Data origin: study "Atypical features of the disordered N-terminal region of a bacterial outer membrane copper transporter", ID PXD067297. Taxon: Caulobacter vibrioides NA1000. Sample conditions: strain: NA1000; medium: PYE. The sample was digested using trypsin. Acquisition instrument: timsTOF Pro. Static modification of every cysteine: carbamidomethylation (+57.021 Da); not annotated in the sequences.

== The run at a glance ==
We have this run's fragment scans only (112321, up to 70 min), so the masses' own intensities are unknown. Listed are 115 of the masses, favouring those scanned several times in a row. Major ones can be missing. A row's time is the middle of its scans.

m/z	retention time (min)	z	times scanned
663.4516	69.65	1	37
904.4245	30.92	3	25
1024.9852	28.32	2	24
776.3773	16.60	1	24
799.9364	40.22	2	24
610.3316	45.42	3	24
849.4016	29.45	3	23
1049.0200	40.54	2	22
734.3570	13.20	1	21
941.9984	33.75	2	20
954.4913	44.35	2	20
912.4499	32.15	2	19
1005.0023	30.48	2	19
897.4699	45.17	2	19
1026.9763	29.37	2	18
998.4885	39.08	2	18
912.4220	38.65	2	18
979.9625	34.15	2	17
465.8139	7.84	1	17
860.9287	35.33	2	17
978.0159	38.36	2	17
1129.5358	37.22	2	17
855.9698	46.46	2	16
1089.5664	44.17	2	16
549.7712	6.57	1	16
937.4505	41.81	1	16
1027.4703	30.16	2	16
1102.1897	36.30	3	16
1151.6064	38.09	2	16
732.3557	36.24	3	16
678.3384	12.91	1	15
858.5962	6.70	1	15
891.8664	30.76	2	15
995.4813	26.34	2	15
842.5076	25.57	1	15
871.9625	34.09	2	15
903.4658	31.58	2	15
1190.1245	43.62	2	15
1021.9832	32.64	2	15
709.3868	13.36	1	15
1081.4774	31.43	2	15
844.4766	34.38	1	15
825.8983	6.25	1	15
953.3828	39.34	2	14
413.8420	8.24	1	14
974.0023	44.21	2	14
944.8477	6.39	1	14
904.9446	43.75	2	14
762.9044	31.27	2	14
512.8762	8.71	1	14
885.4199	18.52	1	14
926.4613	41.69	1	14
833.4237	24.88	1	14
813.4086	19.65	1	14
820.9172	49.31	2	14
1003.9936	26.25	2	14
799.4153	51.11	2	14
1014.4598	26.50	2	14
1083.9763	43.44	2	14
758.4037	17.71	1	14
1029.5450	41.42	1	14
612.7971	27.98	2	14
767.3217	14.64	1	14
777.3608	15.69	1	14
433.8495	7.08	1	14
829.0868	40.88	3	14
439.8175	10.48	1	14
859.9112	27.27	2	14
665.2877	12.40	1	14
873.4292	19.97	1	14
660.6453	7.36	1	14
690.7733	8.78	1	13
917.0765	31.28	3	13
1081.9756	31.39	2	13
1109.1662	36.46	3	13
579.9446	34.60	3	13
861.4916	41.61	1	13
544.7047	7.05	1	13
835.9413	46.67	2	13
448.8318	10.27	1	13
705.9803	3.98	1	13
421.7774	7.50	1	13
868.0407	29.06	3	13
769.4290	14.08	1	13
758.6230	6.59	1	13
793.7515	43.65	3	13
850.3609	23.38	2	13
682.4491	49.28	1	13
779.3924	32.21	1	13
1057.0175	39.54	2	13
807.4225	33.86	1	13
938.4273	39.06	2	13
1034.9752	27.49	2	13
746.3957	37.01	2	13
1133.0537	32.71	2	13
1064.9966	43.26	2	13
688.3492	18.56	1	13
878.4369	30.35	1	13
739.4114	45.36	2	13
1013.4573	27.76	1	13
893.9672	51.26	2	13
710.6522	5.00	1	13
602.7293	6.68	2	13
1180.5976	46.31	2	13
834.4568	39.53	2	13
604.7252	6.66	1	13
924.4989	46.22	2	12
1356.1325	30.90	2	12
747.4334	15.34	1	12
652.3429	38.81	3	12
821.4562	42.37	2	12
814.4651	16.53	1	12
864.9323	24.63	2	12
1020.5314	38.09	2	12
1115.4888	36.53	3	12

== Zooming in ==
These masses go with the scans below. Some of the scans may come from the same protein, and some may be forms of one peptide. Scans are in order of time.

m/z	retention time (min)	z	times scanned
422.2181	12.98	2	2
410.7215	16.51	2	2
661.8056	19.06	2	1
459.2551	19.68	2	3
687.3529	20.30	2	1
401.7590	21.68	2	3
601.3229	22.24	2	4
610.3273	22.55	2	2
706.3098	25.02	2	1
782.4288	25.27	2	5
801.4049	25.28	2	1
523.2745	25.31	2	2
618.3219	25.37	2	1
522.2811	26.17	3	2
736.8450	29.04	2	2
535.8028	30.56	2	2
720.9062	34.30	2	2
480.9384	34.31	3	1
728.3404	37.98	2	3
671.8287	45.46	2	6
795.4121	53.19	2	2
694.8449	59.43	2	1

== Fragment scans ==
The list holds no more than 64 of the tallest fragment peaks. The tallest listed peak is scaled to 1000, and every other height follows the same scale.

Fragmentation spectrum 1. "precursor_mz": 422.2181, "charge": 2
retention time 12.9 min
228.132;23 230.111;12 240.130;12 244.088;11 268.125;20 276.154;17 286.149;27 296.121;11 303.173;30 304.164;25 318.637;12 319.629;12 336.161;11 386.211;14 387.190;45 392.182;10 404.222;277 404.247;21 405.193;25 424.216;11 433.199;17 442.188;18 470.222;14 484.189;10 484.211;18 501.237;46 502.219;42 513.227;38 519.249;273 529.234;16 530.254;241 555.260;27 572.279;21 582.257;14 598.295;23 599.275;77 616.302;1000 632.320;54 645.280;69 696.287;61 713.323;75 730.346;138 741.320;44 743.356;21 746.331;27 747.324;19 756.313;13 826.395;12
Proposed sequence: INPDTQR
Certainty: 0.99
Explained peaks: y2 +QR 303.173 | y3 +T 404.222 | y4 +D 519.249 | y5 +P 616.302 | y6 +N 730.346 | b2 +IN 228.132 | y2-NH3 286.149 | y3-H2O 386.211 | y3-NH3 387.190 | y4-H2O 501.237 | y4-NH3 502.219 | y5-H2O 598.295 | y5-NH3 599.275 | y6-NH3 713.323 | internal TQ 230.111 | internal PDTQ 442.188

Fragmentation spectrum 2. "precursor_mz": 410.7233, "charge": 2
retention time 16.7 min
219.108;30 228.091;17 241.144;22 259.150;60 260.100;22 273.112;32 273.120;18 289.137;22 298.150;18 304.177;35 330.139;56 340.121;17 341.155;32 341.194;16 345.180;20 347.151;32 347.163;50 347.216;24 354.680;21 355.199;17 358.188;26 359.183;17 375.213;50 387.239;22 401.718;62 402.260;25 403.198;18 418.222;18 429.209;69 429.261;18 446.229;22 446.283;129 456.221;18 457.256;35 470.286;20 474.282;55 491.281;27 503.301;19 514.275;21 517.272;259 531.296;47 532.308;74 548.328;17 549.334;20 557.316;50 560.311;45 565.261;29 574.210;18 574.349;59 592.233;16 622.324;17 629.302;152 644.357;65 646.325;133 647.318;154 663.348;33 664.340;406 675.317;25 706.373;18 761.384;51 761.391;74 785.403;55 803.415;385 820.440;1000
Proposed sequence: RFAVGDR
Certainty: 0.99
Explained peaks: y3 +GDR 347.163 | y4 +V 446.229 | y5 +A 517.272 | y6 +F 664.340 | b2 +RF 304.177 | b3 +A 375.213 | b4 +V 474.282 | b5 +G 531.296 | b6 +D 646.325 | y2-NH3 273.120 | y3-NH3 330.139 | y4-NH3 429.209 | y6-NH3 647.318 | b3-NH3 358.188 | b4-NH3 457.256 | b5-NH3 514.275 | b6-NH3 629.302 | a3 347.216 | a4 446.283 | parent-H2O 2+ 401.718 | parent 820.440

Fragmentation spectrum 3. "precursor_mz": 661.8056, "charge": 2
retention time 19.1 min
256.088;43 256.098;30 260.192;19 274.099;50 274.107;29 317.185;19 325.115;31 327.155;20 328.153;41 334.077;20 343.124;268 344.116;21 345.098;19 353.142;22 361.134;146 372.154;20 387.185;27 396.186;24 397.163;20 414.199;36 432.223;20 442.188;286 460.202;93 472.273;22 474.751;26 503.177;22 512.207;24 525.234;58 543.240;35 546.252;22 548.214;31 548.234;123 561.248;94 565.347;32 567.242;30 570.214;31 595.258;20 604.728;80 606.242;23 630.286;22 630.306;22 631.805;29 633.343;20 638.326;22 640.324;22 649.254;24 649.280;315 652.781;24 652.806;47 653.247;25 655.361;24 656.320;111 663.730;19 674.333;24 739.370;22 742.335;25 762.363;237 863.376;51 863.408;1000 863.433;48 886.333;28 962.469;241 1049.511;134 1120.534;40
Proposed sequence: DSASVTITDDNGK
Certainty: 0.99
Explained peaks: y5 548.234 | y6 +T 649.280 | y7 +I 762.363 | y8 +T 863.408 | y9 +V 962.469 | y10 +S 1049.511 | y11 +A 1120.534 | b3 +DSA 274.107 | b4 +S 361.134 | b5 +V 460.202 | b6 +T 561.248 | b7 +I 674.333 | b3-H2O 256.088 | b4-H2O 343.124 | b5-H2O 442.188 | b6-H2O 543.240 | b7-H2O 656.320 | parent-H2O 2+ 652.806

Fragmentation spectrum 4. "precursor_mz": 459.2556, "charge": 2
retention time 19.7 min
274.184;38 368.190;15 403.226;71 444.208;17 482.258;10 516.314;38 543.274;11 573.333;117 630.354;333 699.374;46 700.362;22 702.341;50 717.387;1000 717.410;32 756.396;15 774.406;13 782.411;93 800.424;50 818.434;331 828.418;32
Proposed sequence: VTSGGIEVR
Certainty: 0.99
Explained peaks: y2 +VR 274.184 | y3 +E 403.226 | y4 +I 516.314 | y5 +G 573.333 | y6 +G 630.354 | y7 +S 717.387 | y8 +T 818.434 | y7-H2O 699.374 | y7-NH3 700.362 | y8-H2O 800.424

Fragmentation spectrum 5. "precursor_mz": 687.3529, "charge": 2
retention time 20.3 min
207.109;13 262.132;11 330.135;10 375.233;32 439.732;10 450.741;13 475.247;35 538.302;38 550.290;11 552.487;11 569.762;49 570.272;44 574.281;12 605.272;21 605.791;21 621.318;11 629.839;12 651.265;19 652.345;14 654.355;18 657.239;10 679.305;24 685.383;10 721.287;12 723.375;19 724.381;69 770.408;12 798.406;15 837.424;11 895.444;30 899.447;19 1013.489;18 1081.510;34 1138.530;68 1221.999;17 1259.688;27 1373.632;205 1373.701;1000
Proposed sequence: DRVDAQITNVDK
Certainty: 0.75
Explained peaks: y2 +DK 262.132 | y4 +NV 475.247 | y11 2+ 629.839 | b7 798.406 | b8 +T 899.447 | b9 +N 1013.489 | y11-NH3 2+ 621.318 | b11-NH3 2+ 605.791 | a7 770.408

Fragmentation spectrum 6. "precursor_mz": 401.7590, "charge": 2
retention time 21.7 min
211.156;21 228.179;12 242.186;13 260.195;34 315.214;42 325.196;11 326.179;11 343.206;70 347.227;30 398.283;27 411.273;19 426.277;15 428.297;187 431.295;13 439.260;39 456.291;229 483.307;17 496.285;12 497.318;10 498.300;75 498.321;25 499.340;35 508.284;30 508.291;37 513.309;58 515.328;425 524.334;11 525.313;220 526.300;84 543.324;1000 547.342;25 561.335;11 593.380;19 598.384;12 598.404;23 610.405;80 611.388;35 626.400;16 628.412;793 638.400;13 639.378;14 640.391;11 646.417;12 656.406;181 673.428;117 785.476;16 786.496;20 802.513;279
Proposed sequence: RVSLSIK
Certainty: 0.99
Explained peaks: y2 +IK 260.195 | y3 +S 347.227 | y5 +SL 547.342 | b3 +RVS 343.206 | b4 +L 456.291 | b5 +S 543.324 | b6 +I 656.406 | y2-H2O 242.186 | b3-H2O 325.196 | b3-NH3 326.179 | b4-NH3 439.260 | b5-H2O 525.313 | b5-NH3 526.300 | b6-H2O 638.400 | b6-NH3 639.378 | a2 228.179 | a3 315.214 | a4 428.297 | a5 515.328 | a6 628.412 | parent 802.513

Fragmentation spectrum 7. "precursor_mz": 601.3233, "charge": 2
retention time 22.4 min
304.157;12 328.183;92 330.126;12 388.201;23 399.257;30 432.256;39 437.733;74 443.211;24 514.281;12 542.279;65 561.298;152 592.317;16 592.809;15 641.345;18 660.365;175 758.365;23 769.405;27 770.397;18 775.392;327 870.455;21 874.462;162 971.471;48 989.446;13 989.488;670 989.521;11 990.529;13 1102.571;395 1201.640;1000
Proposed sequence: VLDVDVEKER
Certainty: 0.99
Explained peaks: y2 +ER 304.157 | y3 +K 432.256 | y4 +E 561.298 | y5 +V 660.365 | y6 +D 775.392 | y6 2+ 388.201 | y7 +V 874.462 | y7 2+ 437.733 | y8 +D 989.488 | y9 +L 1102.571 | b3 +VLD 328.183 | b5 +VD 542.279 | b6 +V 641.345 | b7 +E 770.397 | y6-NH3 758.365 | y8-H2O 971.471 | parent-H2O 2+ 592.317 | parent-NH3 2+ 592.809 | parent 1201.640 | internal DVD 330.126 | internal LDVD 443.211

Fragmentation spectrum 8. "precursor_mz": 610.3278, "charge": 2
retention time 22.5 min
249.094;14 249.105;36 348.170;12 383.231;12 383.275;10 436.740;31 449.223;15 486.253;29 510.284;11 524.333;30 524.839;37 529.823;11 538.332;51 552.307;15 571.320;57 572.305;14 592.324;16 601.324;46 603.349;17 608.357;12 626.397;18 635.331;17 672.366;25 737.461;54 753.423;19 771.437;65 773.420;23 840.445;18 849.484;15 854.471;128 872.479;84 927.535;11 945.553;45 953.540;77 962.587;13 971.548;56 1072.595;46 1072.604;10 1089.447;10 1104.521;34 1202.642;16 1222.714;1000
Proposed sequence: KNQTVTVTVTE
Certainty: 0.99
Explained peaks: y2 +TE 249.105 | y3 +V 348.170 | y4 +T 449.223 | b5 571.320 | b6 +T 672.366 | b7 +V 771.437 | b8 +T 872.479 | b8 2+ 436.740 | b9 +V 971.548 | b10 +T 1072.595 | b7-H2O 753.423 | b8-H2O 854.471 | b9-H2O 953.540 | parent-H2O 2+ 601.324

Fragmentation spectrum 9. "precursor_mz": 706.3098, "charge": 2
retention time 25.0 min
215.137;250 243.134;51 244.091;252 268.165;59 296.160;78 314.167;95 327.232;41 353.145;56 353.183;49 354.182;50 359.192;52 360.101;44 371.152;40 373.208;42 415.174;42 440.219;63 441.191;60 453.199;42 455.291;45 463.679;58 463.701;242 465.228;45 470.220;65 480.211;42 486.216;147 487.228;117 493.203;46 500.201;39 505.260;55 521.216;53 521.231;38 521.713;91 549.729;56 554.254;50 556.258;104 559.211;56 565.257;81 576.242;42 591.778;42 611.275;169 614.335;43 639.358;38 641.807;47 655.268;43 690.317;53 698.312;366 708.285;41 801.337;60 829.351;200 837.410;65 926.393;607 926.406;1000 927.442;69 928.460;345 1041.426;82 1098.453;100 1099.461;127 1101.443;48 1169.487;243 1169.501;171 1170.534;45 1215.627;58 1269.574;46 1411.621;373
Proposed sequence: Q(+0.98)LAGDPMSGDTYR
Certainty: 0.99
Explained peaks: y4 554.254 | y5 +G 611.275 | y6 +S 698.312 | y7 +M 829.351 | y7 2+ 415.174 | y8 +P 926.406 | y8 2+ 463.701 | y9 +D 1041.426 | y9 2+ 521.216 | y10 +G 1098.453 | y10 2+ 549.729 | y11 +A 1169.487 | b2 +Q(+0.98)L 243.134 | b3 +A 314.167 | b5 +GD 486.216 | b8 +PMS 801.337 | y11-H2O 2+ 576.242 | b3-H2O 296.160 | b4-H2O 353.183 | b6-H2O 565.257 | a2 215.137 | internal AGD 244.091 | y10 iso1 1099.461

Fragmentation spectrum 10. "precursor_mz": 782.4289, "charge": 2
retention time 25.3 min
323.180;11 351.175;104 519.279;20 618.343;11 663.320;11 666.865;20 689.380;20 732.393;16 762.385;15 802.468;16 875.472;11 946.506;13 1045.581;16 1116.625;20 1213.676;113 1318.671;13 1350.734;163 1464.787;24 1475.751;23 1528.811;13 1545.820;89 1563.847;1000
Proposed sequence: VNHPSQVLAVGDTVK
Certainty: 0.99
Explained peaks: y5 519.279 | y6 +V 618.343 | y7 +A 689.380 | y8 +L 802.468 | y11 +SQV 1116.625 | y12 +P 1213.676 | y13 +H 1350.734 | y14 +N 1464.787 | b3 +VNH 351.175 | b6 +PSQ 663.320 | b7 +V 762.385 | b8 +L 875.472 | b9 +A 946.506 | b10 +V 1045.581 | b13 +GDT 1318.671 | y13-H2O 2+ 666.865 | a3 323.180 | parent 1563.847

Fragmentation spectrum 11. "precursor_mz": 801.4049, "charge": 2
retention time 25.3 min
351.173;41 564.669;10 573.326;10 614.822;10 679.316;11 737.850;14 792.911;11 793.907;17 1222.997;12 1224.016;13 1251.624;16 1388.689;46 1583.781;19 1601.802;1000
Proposed sequence: VNHPSQVLAVGDTVK with a potassium ion in place of a proton (+37.956 Da) (unlocalised)
Certainty: 0.40
Explained peaks: y12 1251.624 | y13 +H 1388.689 | b3 +VNH 351.173 | parent 1601.802

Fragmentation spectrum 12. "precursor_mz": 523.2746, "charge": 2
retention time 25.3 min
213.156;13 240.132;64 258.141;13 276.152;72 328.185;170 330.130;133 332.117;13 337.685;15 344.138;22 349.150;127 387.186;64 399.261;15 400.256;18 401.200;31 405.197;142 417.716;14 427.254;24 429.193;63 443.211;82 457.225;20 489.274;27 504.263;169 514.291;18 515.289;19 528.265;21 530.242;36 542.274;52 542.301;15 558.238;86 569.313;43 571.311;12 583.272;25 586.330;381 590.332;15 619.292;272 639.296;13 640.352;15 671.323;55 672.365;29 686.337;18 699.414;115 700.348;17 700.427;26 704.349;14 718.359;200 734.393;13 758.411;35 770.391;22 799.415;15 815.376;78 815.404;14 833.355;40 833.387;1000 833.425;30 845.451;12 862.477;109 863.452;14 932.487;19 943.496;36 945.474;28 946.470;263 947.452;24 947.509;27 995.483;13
Relative to scan 7, this peptide measures about 156.10 Da lighter. The peaks in common include scan 7's b3, b5 and b7. Moved by the same mass: scan 7's y3 to 276.152 (y2 here), y4 to 405.197 (y3 here), y5 to 504.263 (y4 here), y6 to 619.292 (y5 here), y7 to 718.359 (y6 here).
Proposed sequence: VLDVDVEKE
Certainty: 0.99
Explained peaks: y2 +KE 276.152 | y3 +E 405.197 | y4 +V 504.263 | y5 +D 619.292 | y6 +V 718.359 | y7 +D 833.387 | y8 +L 946.470 | b2 +VL 213.156 | b3 +D 328.185 | b4 +V 427.254 | b5 +D 542.274 | b7 +VE 770.391 | y2-H2O 258.141 | y3-H2O 387.186 | y6-H2O 700.348 | y7-H2O 815.376 | a4 399.261 | internal DVD 330.130 | internal LDVD 443.211

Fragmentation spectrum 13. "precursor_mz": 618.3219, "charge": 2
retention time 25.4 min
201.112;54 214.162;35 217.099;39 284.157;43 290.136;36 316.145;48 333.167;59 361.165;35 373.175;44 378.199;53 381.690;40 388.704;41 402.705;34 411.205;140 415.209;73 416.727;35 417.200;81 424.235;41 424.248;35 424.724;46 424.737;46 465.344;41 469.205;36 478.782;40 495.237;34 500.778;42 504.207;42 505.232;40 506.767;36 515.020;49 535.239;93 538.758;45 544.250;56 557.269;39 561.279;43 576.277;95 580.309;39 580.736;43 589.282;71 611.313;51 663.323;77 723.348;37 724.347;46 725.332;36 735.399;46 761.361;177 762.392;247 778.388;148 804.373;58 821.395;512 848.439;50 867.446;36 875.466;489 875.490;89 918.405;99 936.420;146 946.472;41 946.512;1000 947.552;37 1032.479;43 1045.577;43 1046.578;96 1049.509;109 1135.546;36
Against scan 10, this peptide measures about 328.21 Da lighter. Recurring here: scan 10's b6, b7, b8, b9 and b10. Shifted by that mass: scan 10's y6 to 290.136 (y3 here), y7 to 361.165 (y4 here).
Proposed sequence: VNHPSQVLAVGD
Certainty: 0.65
Explained peaks: y3 +VGD 290.136 | y4 +A 361.165 | b6 663.323 | b7 +V 762.392 | b8 +L 875.466 | b9 +A 946.512 | b10 +V 1045.577 | y9-H2O 867.446 | b3-H2O 333.167

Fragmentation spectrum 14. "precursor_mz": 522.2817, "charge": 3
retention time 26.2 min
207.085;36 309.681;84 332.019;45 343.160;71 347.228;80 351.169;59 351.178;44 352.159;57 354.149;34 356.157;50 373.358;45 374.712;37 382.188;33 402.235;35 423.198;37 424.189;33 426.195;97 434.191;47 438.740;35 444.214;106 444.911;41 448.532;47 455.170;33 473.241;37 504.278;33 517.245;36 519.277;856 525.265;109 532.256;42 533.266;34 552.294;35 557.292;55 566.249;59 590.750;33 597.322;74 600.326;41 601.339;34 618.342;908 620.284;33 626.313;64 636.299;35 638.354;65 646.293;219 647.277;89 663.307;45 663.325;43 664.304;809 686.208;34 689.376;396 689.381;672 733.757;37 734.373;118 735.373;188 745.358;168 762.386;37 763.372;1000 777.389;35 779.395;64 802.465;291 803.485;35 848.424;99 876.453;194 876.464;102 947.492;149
Relative to scan 10, the neutral mass is about 0.98 Da heavier. Shared peaks include that scan's b3, y5, y6, y7 and y8. Moved by the same mass: that scan's b6 to 664.304, b7 to 763.372, b8 to 876.453, b9 to 947.492.
Proposed sequence: VNHPSQ(+0.98)VLAVGDTVK
Certainty: 0.85
Other candidates: VN(+0.98)HPSQVLAVGDTVK [0.15]
Explained peaks (first sequence): y3 +TVK 347.228 | y5 +GD 519.277 | y6 +V 618.342 | y7 +A 689.381 | y8 +L 802.465 | b3 +VNH 351.178 | b6 +PSQ(+0.98) 664.304 | b7 +V 763.372 | b7 2+ 382.188 | b8 +L 876.453 | b9 +A 947.492 | b11 2+ +VG 552.294 | b5-H2O 517.245 | b6-H2O 646.293 | b6-NH3 647.277 | b7-H2O 745.358 | a7 735.373 | internal AVGD 343.160 | internal PSQ(+0.98)VLA 597.322

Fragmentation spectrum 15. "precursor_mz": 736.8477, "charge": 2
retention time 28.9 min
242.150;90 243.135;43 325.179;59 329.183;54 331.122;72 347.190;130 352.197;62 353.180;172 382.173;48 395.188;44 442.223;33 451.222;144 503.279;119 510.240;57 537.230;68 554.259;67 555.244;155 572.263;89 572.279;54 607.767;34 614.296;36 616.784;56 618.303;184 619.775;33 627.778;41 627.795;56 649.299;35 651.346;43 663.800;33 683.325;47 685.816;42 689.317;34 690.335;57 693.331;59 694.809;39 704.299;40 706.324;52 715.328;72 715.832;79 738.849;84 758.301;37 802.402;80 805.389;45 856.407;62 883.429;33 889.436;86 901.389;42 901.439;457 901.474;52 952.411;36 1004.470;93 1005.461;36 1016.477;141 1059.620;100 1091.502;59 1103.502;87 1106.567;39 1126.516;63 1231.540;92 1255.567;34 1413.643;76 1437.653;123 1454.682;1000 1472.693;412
Proposed sequence: QLQSDPWDGVEAK
Certainty: 0.99
Explained peaks: y3 +EAK 347.190 | y5 +GV 503.279 | y6 +D 618.303 | y8 +PW 901.439 | y8 2+ 451.222 | y9 +D 1016.477 | y10 +S 1103.502 | y11 +Q 1231.540 | b2 +QL 242.150 | b5 +QSD 572.263 | b10 1126.516 | b11 +E 1255.567 | y3-H2O 329.183 | y8-H2O 883.429 | y8-H2O 2+ 442.223 | y11-NH3 2+ 607.767 | b3-H2O 352.197 | b3-NH3 353.180 | b5-H2O 554.259 | b5-NH3 555.244 | b8-H2O 952.411 | parent 1472.693 | internal QSD 331.122

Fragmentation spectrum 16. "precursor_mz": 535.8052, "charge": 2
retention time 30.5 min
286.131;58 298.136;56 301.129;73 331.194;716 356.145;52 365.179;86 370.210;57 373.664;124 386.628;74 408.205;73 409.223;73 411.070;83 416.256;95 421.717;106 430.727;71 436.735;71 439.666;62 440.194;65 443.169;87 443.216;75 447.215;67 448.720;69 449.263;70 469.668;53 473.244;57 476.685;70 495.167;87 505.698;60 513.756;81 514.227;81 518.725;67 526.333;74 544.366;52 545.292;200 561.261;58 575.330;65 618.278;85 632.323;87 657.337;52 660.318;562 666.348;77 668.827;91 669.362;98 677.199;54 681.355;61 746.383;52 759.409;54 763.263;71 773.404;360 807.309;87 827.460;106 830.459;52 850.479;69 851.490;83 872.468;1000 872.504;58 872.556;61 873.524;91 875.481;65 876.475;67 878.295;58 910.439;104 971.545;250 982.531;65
Proposed sequence: VVVLDVDPSK
Certainty: 0.99
Explained peaks: y3 +PSK 331.194 | y5 +VD 545.292 | y6 +D 660.318 | y7 +L 773.404 | y8 +V 872.468 | y8 2+ 436.735 | y9 +V 971.545 | b5 526.333 | internal LDVD 443.216

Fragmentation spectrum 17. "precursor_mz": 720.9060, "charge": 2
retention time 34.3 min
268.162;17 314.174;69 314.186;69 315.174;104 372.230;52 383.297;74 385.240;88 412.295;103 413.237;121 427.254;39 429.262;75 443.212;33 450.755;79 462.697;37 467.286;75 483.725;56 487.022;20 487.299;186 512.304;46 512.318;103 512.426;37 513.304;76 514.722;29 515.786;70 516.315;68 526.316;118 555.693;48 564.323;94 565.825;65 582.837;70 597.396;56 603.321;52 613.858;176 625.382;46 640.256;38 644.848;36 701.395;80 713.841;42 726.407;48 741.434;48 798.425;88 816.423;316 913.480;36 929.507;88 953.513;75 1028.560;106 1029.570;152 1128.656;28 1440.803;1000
Proposed sequence: VDVVVLDVDPSKR
Certainty: 0.99
Explained peaks: y4 487.299 | y6 +VD 701.395 | y7 +D 816.423 | y8 +L 929.507 | y9 +V 1028.560 | y10 2+ +V 564.323 | y11 2+ +V 613.858 | b3 +VDV 314.174 | b4 +V 413.237 | b5 +V 512.304 | b6 +L 625.382 | y3-H2O 372.230 | y7-H2O 798.425 | a6 597.396 | parent 1440.803 | internal VVLD 427.254 | internal LDVD 443.212

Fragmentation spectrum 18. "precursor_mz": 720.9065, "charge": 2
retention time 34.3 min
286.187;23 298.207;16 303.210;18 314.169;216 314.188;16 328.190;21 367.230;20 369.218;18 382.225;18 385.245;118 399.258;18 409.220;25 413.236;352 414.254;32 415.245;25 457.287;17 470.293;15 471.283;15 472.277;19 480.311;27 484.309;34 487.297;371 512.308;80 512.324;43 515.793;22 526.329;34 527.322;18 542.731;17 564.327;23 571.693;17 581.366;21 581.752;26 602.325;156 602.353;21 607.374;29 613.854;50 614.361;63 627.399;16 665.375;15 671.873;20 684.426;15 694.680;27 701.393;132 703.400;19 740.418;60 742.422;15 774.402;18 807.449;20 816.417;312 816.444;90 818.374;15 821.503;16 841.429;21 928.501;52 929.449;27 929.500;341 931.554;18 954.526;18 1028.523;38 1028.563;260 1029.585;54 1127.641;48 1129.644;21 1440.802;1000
Same precursor as scan 17 and at about the same time. Recurring here: scan 17's b5, y4, y6, y7, y8, y9, y10 2+ and y11 2+.
Proposed sequence: VDVVVLDVDPSKR
Certainty: 0.99
Explained peaks: y2 +KR 303.210 | y4 +PS 487.297 | y5 +D 602.325 | y6 +V 701.393 | y7 +D 816.417 | y8 +L 929.500 | y9 +V 1028.563 | y10 +V 1127.641 | y10 2+ 564.327 | y11 2+ +V 613.854 | b3 +VDV 314.169 | b4 +V 413.236 | b5 +V 512.308 | b7 +LD 740.418 | b9 +VD 954.526 | y2-NH3 286.187 | b6-H2O 607.374 | a4 385.245 | a5 484.309 | parent 1440.802

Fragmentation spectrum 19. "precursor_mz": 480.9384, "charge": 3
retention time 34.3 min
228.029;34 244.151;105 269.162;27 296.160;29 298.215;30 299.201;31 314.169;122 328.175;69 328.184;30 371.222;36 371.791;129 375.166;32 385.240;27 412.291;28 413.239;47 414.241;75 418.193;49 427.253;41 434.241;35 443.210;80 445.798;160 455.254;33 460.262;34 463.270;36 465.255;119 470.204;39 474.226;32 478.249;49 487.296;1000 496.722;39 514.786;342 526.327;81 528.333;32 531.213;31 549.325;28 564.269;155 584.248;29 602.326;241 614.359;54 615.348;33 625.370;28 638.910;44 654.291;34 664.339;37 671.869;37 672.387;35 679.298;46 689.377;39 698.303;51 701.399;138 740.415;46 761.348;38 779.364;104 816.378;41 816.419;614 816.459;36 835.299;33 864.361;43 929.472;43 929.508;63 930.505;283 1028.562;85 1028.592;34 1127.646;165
The same neutral mass as scan 17, in a different charge state and at about the same time. The peaks in common include scan 17's b3, b4, y4, y6, y7, y8 and y9.
Proposed sequence: VDVVVLDVDPSKR
Certainty: 0.99
Explained peaks: y4 487.296 | y4 2+ 244.151 | y5 +D 602.326 | y6 +V 701.399 | y7 +D 816.419 | y8 +L 929.508 | y8 2+ 465.255 | y9 +V 1028.562 | y9 2+ 514.786 | y10 +V 1127.646 | b3 +VDV 314.169 | b4 +V 413.239 | b7 +VLD 740.415 | b3-H2O 296.160 | a4 385.240 | internal VLD 328.184 | internal VVLD 427.253 | internal LDVD 443.210

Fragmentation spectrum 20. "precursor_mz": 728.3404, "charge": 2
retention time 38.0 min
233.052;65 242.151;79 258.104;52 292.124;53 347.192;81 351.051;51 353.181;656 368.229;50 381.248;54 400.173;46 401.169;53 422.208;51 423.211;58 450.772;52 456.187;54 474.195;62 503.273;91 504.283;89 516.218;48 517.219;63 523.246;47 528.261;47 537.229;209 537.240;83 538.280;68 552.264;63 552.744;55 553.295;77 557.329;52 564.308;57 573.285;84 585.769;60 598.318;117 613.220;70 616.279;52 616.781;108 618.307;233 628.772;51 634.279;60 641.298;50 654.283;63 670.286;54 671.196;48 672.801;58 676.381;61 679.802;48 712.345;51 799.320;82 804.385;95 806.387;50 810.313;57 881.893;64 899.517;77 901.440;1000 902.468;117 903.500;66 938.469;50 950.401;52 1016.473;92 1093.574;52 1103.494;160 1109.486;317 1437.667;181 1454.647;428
Against scan 15, this peptide measures about 17.01 Da lighter. Shared peaks include that scan's y3, y5, y6, y8, y9 and y10. Shifted by that mass: that scan's b10 to 1109.486.
Proposed sequence: (-17.03)-QLQSDPWDGVEAK
Certainty: 0.99
Explained peaks: y3 +EAK 347.192 | y5 +GV 503.273 | y6 +D 618.307 | y7 +W 804.385 | y8 +P 901.440 | y9 +D 1016.473 | y10 +S 1103.494 | y11 2+ +Q 616.279 | b3 +(-17.03)-QLQ 353.181 | b10 1109.486 | b4-H2O 422.208 | b5-H2O 537.229 | b6-H2O 634.279 | internal LQ 242.151 | internal DGVE 401.169 | internal PWDG 456.187

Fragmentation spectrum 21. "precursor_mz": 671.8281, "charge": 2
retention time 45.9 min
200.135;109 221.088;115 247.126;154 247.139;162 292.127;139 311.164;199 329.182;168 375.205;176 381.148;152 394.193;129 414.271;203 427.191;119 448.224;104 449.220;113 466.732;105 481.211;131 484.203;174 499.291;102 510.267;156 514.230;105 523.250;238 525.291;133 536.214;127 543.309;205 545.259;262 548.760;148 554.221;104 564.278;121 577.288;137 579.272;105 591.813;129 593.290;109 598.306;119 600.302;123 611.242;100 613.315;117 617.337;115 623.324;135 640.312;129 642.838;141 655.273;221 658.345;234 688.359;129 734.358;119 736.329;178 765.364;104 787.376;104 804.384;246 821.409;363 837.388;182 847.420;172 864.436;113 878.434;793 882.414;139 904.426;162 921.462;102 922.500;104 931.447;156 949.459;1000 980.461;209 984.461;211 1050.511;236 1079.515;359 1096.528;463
Proposed sequence: ITNITDYGAFVE
Certainty: 0.99
Explained peaks: y2 +VE 247.126 | y3 +F 394.193 | b3 +ITN 329.182 | b5 +IT 543.309 | b6 +D 658.345 | b7 +Y 821.409 | b8 +G 878.434 | b9 +A 949.459 | b10 +F 1096.528 | b7-NH3 804.384 | b9-H2O 931.447 | b10-NH3 1079.515 | a9 921.462 | internal YGA 292.127 | internal GAFV 375.205

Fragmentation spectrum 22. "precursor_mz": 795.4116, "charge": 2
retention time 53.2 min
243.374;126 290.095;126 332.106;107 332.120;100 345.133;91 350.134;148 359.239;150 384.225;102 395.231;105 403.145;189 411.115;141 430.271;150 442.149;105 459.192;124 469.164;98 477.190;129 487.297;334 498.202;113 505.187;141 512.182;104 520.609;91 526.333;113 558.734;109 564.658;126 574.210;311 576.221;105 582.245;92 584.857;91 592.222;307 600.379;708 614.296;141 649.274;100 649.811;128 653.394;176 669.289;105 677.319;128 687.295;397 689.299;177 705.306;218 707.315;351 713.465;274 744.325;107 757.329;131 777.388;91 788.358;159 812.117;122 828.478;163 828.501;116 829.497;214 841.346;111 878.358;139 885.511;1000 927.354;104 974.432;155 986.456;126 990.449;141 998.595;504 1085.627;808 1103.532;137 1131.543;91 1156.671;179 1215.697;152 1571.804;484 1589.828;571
Proposed sequence: SSDSGASLGDILGAALR
Certainty: 0.99
Explained peaks: y3 +ALR 359.239 | y4 +A 430.271 | y5 +G 487.297 | y6 +L 600.379 | y7 +I 713.465 | y8 +D 828.501 | y9 +G 885.511 | y10 +L 998.595 | y11 +S 1085.627 | y12 +A 1156.671 | b3 +SSD 290.095 | b6 +SGA 505.187 | b7 +S 592.222 | b8 +L 705.306 | b11 +GDI 990.449 | b12 +L 1103.532 | b7-H2O 574.210 | b8-H2O 687.295 | b9-H2O 744.325 | a6 477.190

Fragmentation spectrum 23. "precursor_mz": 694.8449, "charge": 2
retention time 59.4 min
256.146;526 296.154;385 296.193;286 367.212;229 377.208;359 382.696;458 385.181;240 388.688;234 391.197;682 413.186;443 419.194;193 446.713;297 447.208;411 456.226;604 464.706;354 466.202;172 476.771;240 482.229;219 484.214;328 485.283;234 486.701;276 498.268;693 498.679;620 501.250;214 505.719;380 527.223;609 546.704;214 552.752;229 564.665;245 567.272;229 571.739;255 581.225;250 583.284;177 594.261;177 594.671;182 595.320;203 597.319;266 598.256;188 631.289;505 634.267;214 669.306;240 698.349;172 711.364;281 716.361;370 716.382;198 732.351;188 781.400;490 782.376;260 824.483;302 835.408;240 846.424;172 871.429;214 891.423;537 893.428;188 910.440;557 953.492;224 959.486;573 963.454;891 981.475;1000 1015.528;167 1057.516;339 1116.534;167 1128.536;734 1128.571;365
Proposed sequence: QALANPWEAFLE
Certainty: 0.99
Explained peaks: y7 891.423 | b5 498.268 | b6 +P 595.320 | b7 +W 781.400 | b8 +E 910.440 | b9 +A 981.475 | b10 +F 1128.536 | b9-H2O 963.454 | internal NPWE 527.223 | internal PWEAF 631.289

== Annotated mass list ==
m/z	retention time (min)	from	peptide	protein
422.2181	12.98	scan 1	INPDTQR	30S ribosomal protein S1 (A0A0H3CCW5)
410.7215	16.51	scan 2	RFAVGDR	30S ribosomal protein S1 (A0A0H3CCW5)
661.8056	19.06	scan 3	DSASVTITDDNGK	Pectin lyase-related protein (A0A0H3CDA9)
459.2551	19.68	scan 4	VTSGGIEVR	30S ribosomal protein S1 (A0A0H3CCW5)
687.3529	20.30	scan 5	DRVDAQITNVDK (uncertain)	30S ribosomal protein S1 (A0A0H3CCW5), if the peptide is right
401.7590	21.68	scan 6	RVSLSIK	30S ribosomal protein S1 (A0A0H3CCW5)
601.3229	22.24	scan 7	VLDVDVEKER	30S ribosomal protein S1 (A0A0H3CCW5)
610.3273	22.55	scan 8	KNQTVTVTVTE	30S ribosomal protein S1 (A0A0H3CCW5)
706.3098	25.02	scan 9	Q(+0.98)LAGDPMSGDTYR	30S ribosomal protein S1 (A0A0H3CCW5)
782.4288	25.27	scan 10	VNHPSQVLAVGDTVK	30S ribosomal protein S1 (A0A0H3CCW5)
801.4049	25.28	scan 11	VNHPSQVLAVGDTVK with a potassium ion in place of a proton (+37.956 Da); the site is not settled (only a guess)	30S ribosomal protein S1 (A0A0H3CCW5), if the peptide is right
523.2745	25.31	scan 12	VLDVDVEKE	30S ribosomal protein S1 (A0A0H3CCW5)
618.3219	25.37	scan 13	VNHPSQVLAVGD (uncertain)	30S ribosomal protein S1 (A0A0H3CCW5), if the peptide is right
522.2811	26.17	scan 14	VNHPSQ(+0.98)VLAVGDTVK (site uncertain)	30S ribosomal protein S1 (A0A0H3CCW5)
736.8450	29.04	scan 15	QLQSDPWDGVEAK	30S ribosomal protein S1 (A0A0H3CCW5)
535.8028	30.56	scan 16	VVVLDVDPSK	30S ribosomal protein S1 (A0A0H3CCW5)
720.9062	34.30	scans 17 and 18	VDVVVLDVDPSKR	30S ribosomal protein S1 (A0A0H3CCW5)
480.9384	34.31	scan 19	VDVVVLDVDPSKR	30S ribosomal protein S1 (A0A0H3CCW5)
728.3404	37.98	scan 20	(-17.03)-QLQSDPWDGVEAK	30S ribosomal protein S1 (A0A0H3CCW5)
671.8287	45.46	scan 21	ITNITDYGAFVE	30S ribosomal protein S1 (A0A0H3CCW5)
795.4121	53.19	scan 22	SSDSGASLGDILGAALR	30S ribosomal protein S1 (A0A0H3CCW5)
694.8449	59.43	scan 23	QALANPWEAFLE	30S ribosomal protein S1 (A0A0H3CCW5)

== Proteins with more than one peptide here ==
- Scans 1, 2, 4, 6, 7, 8, 9, 10, 12, 14, 15, 16, 17, 18, 19, 20, 21, 22 and 23: 15 peptides of 30S ribosomal protein S1 (CCNA_03702, A0A0H3CCW5). These scans cover residues 238-252, 258-264, 271-283, 294-305, 338-350, 358-369, 429-438, 445-477, 505-511, 525-531 and 547-563 of its 569 residues. Scans 5, 11 and 13 may belong here too.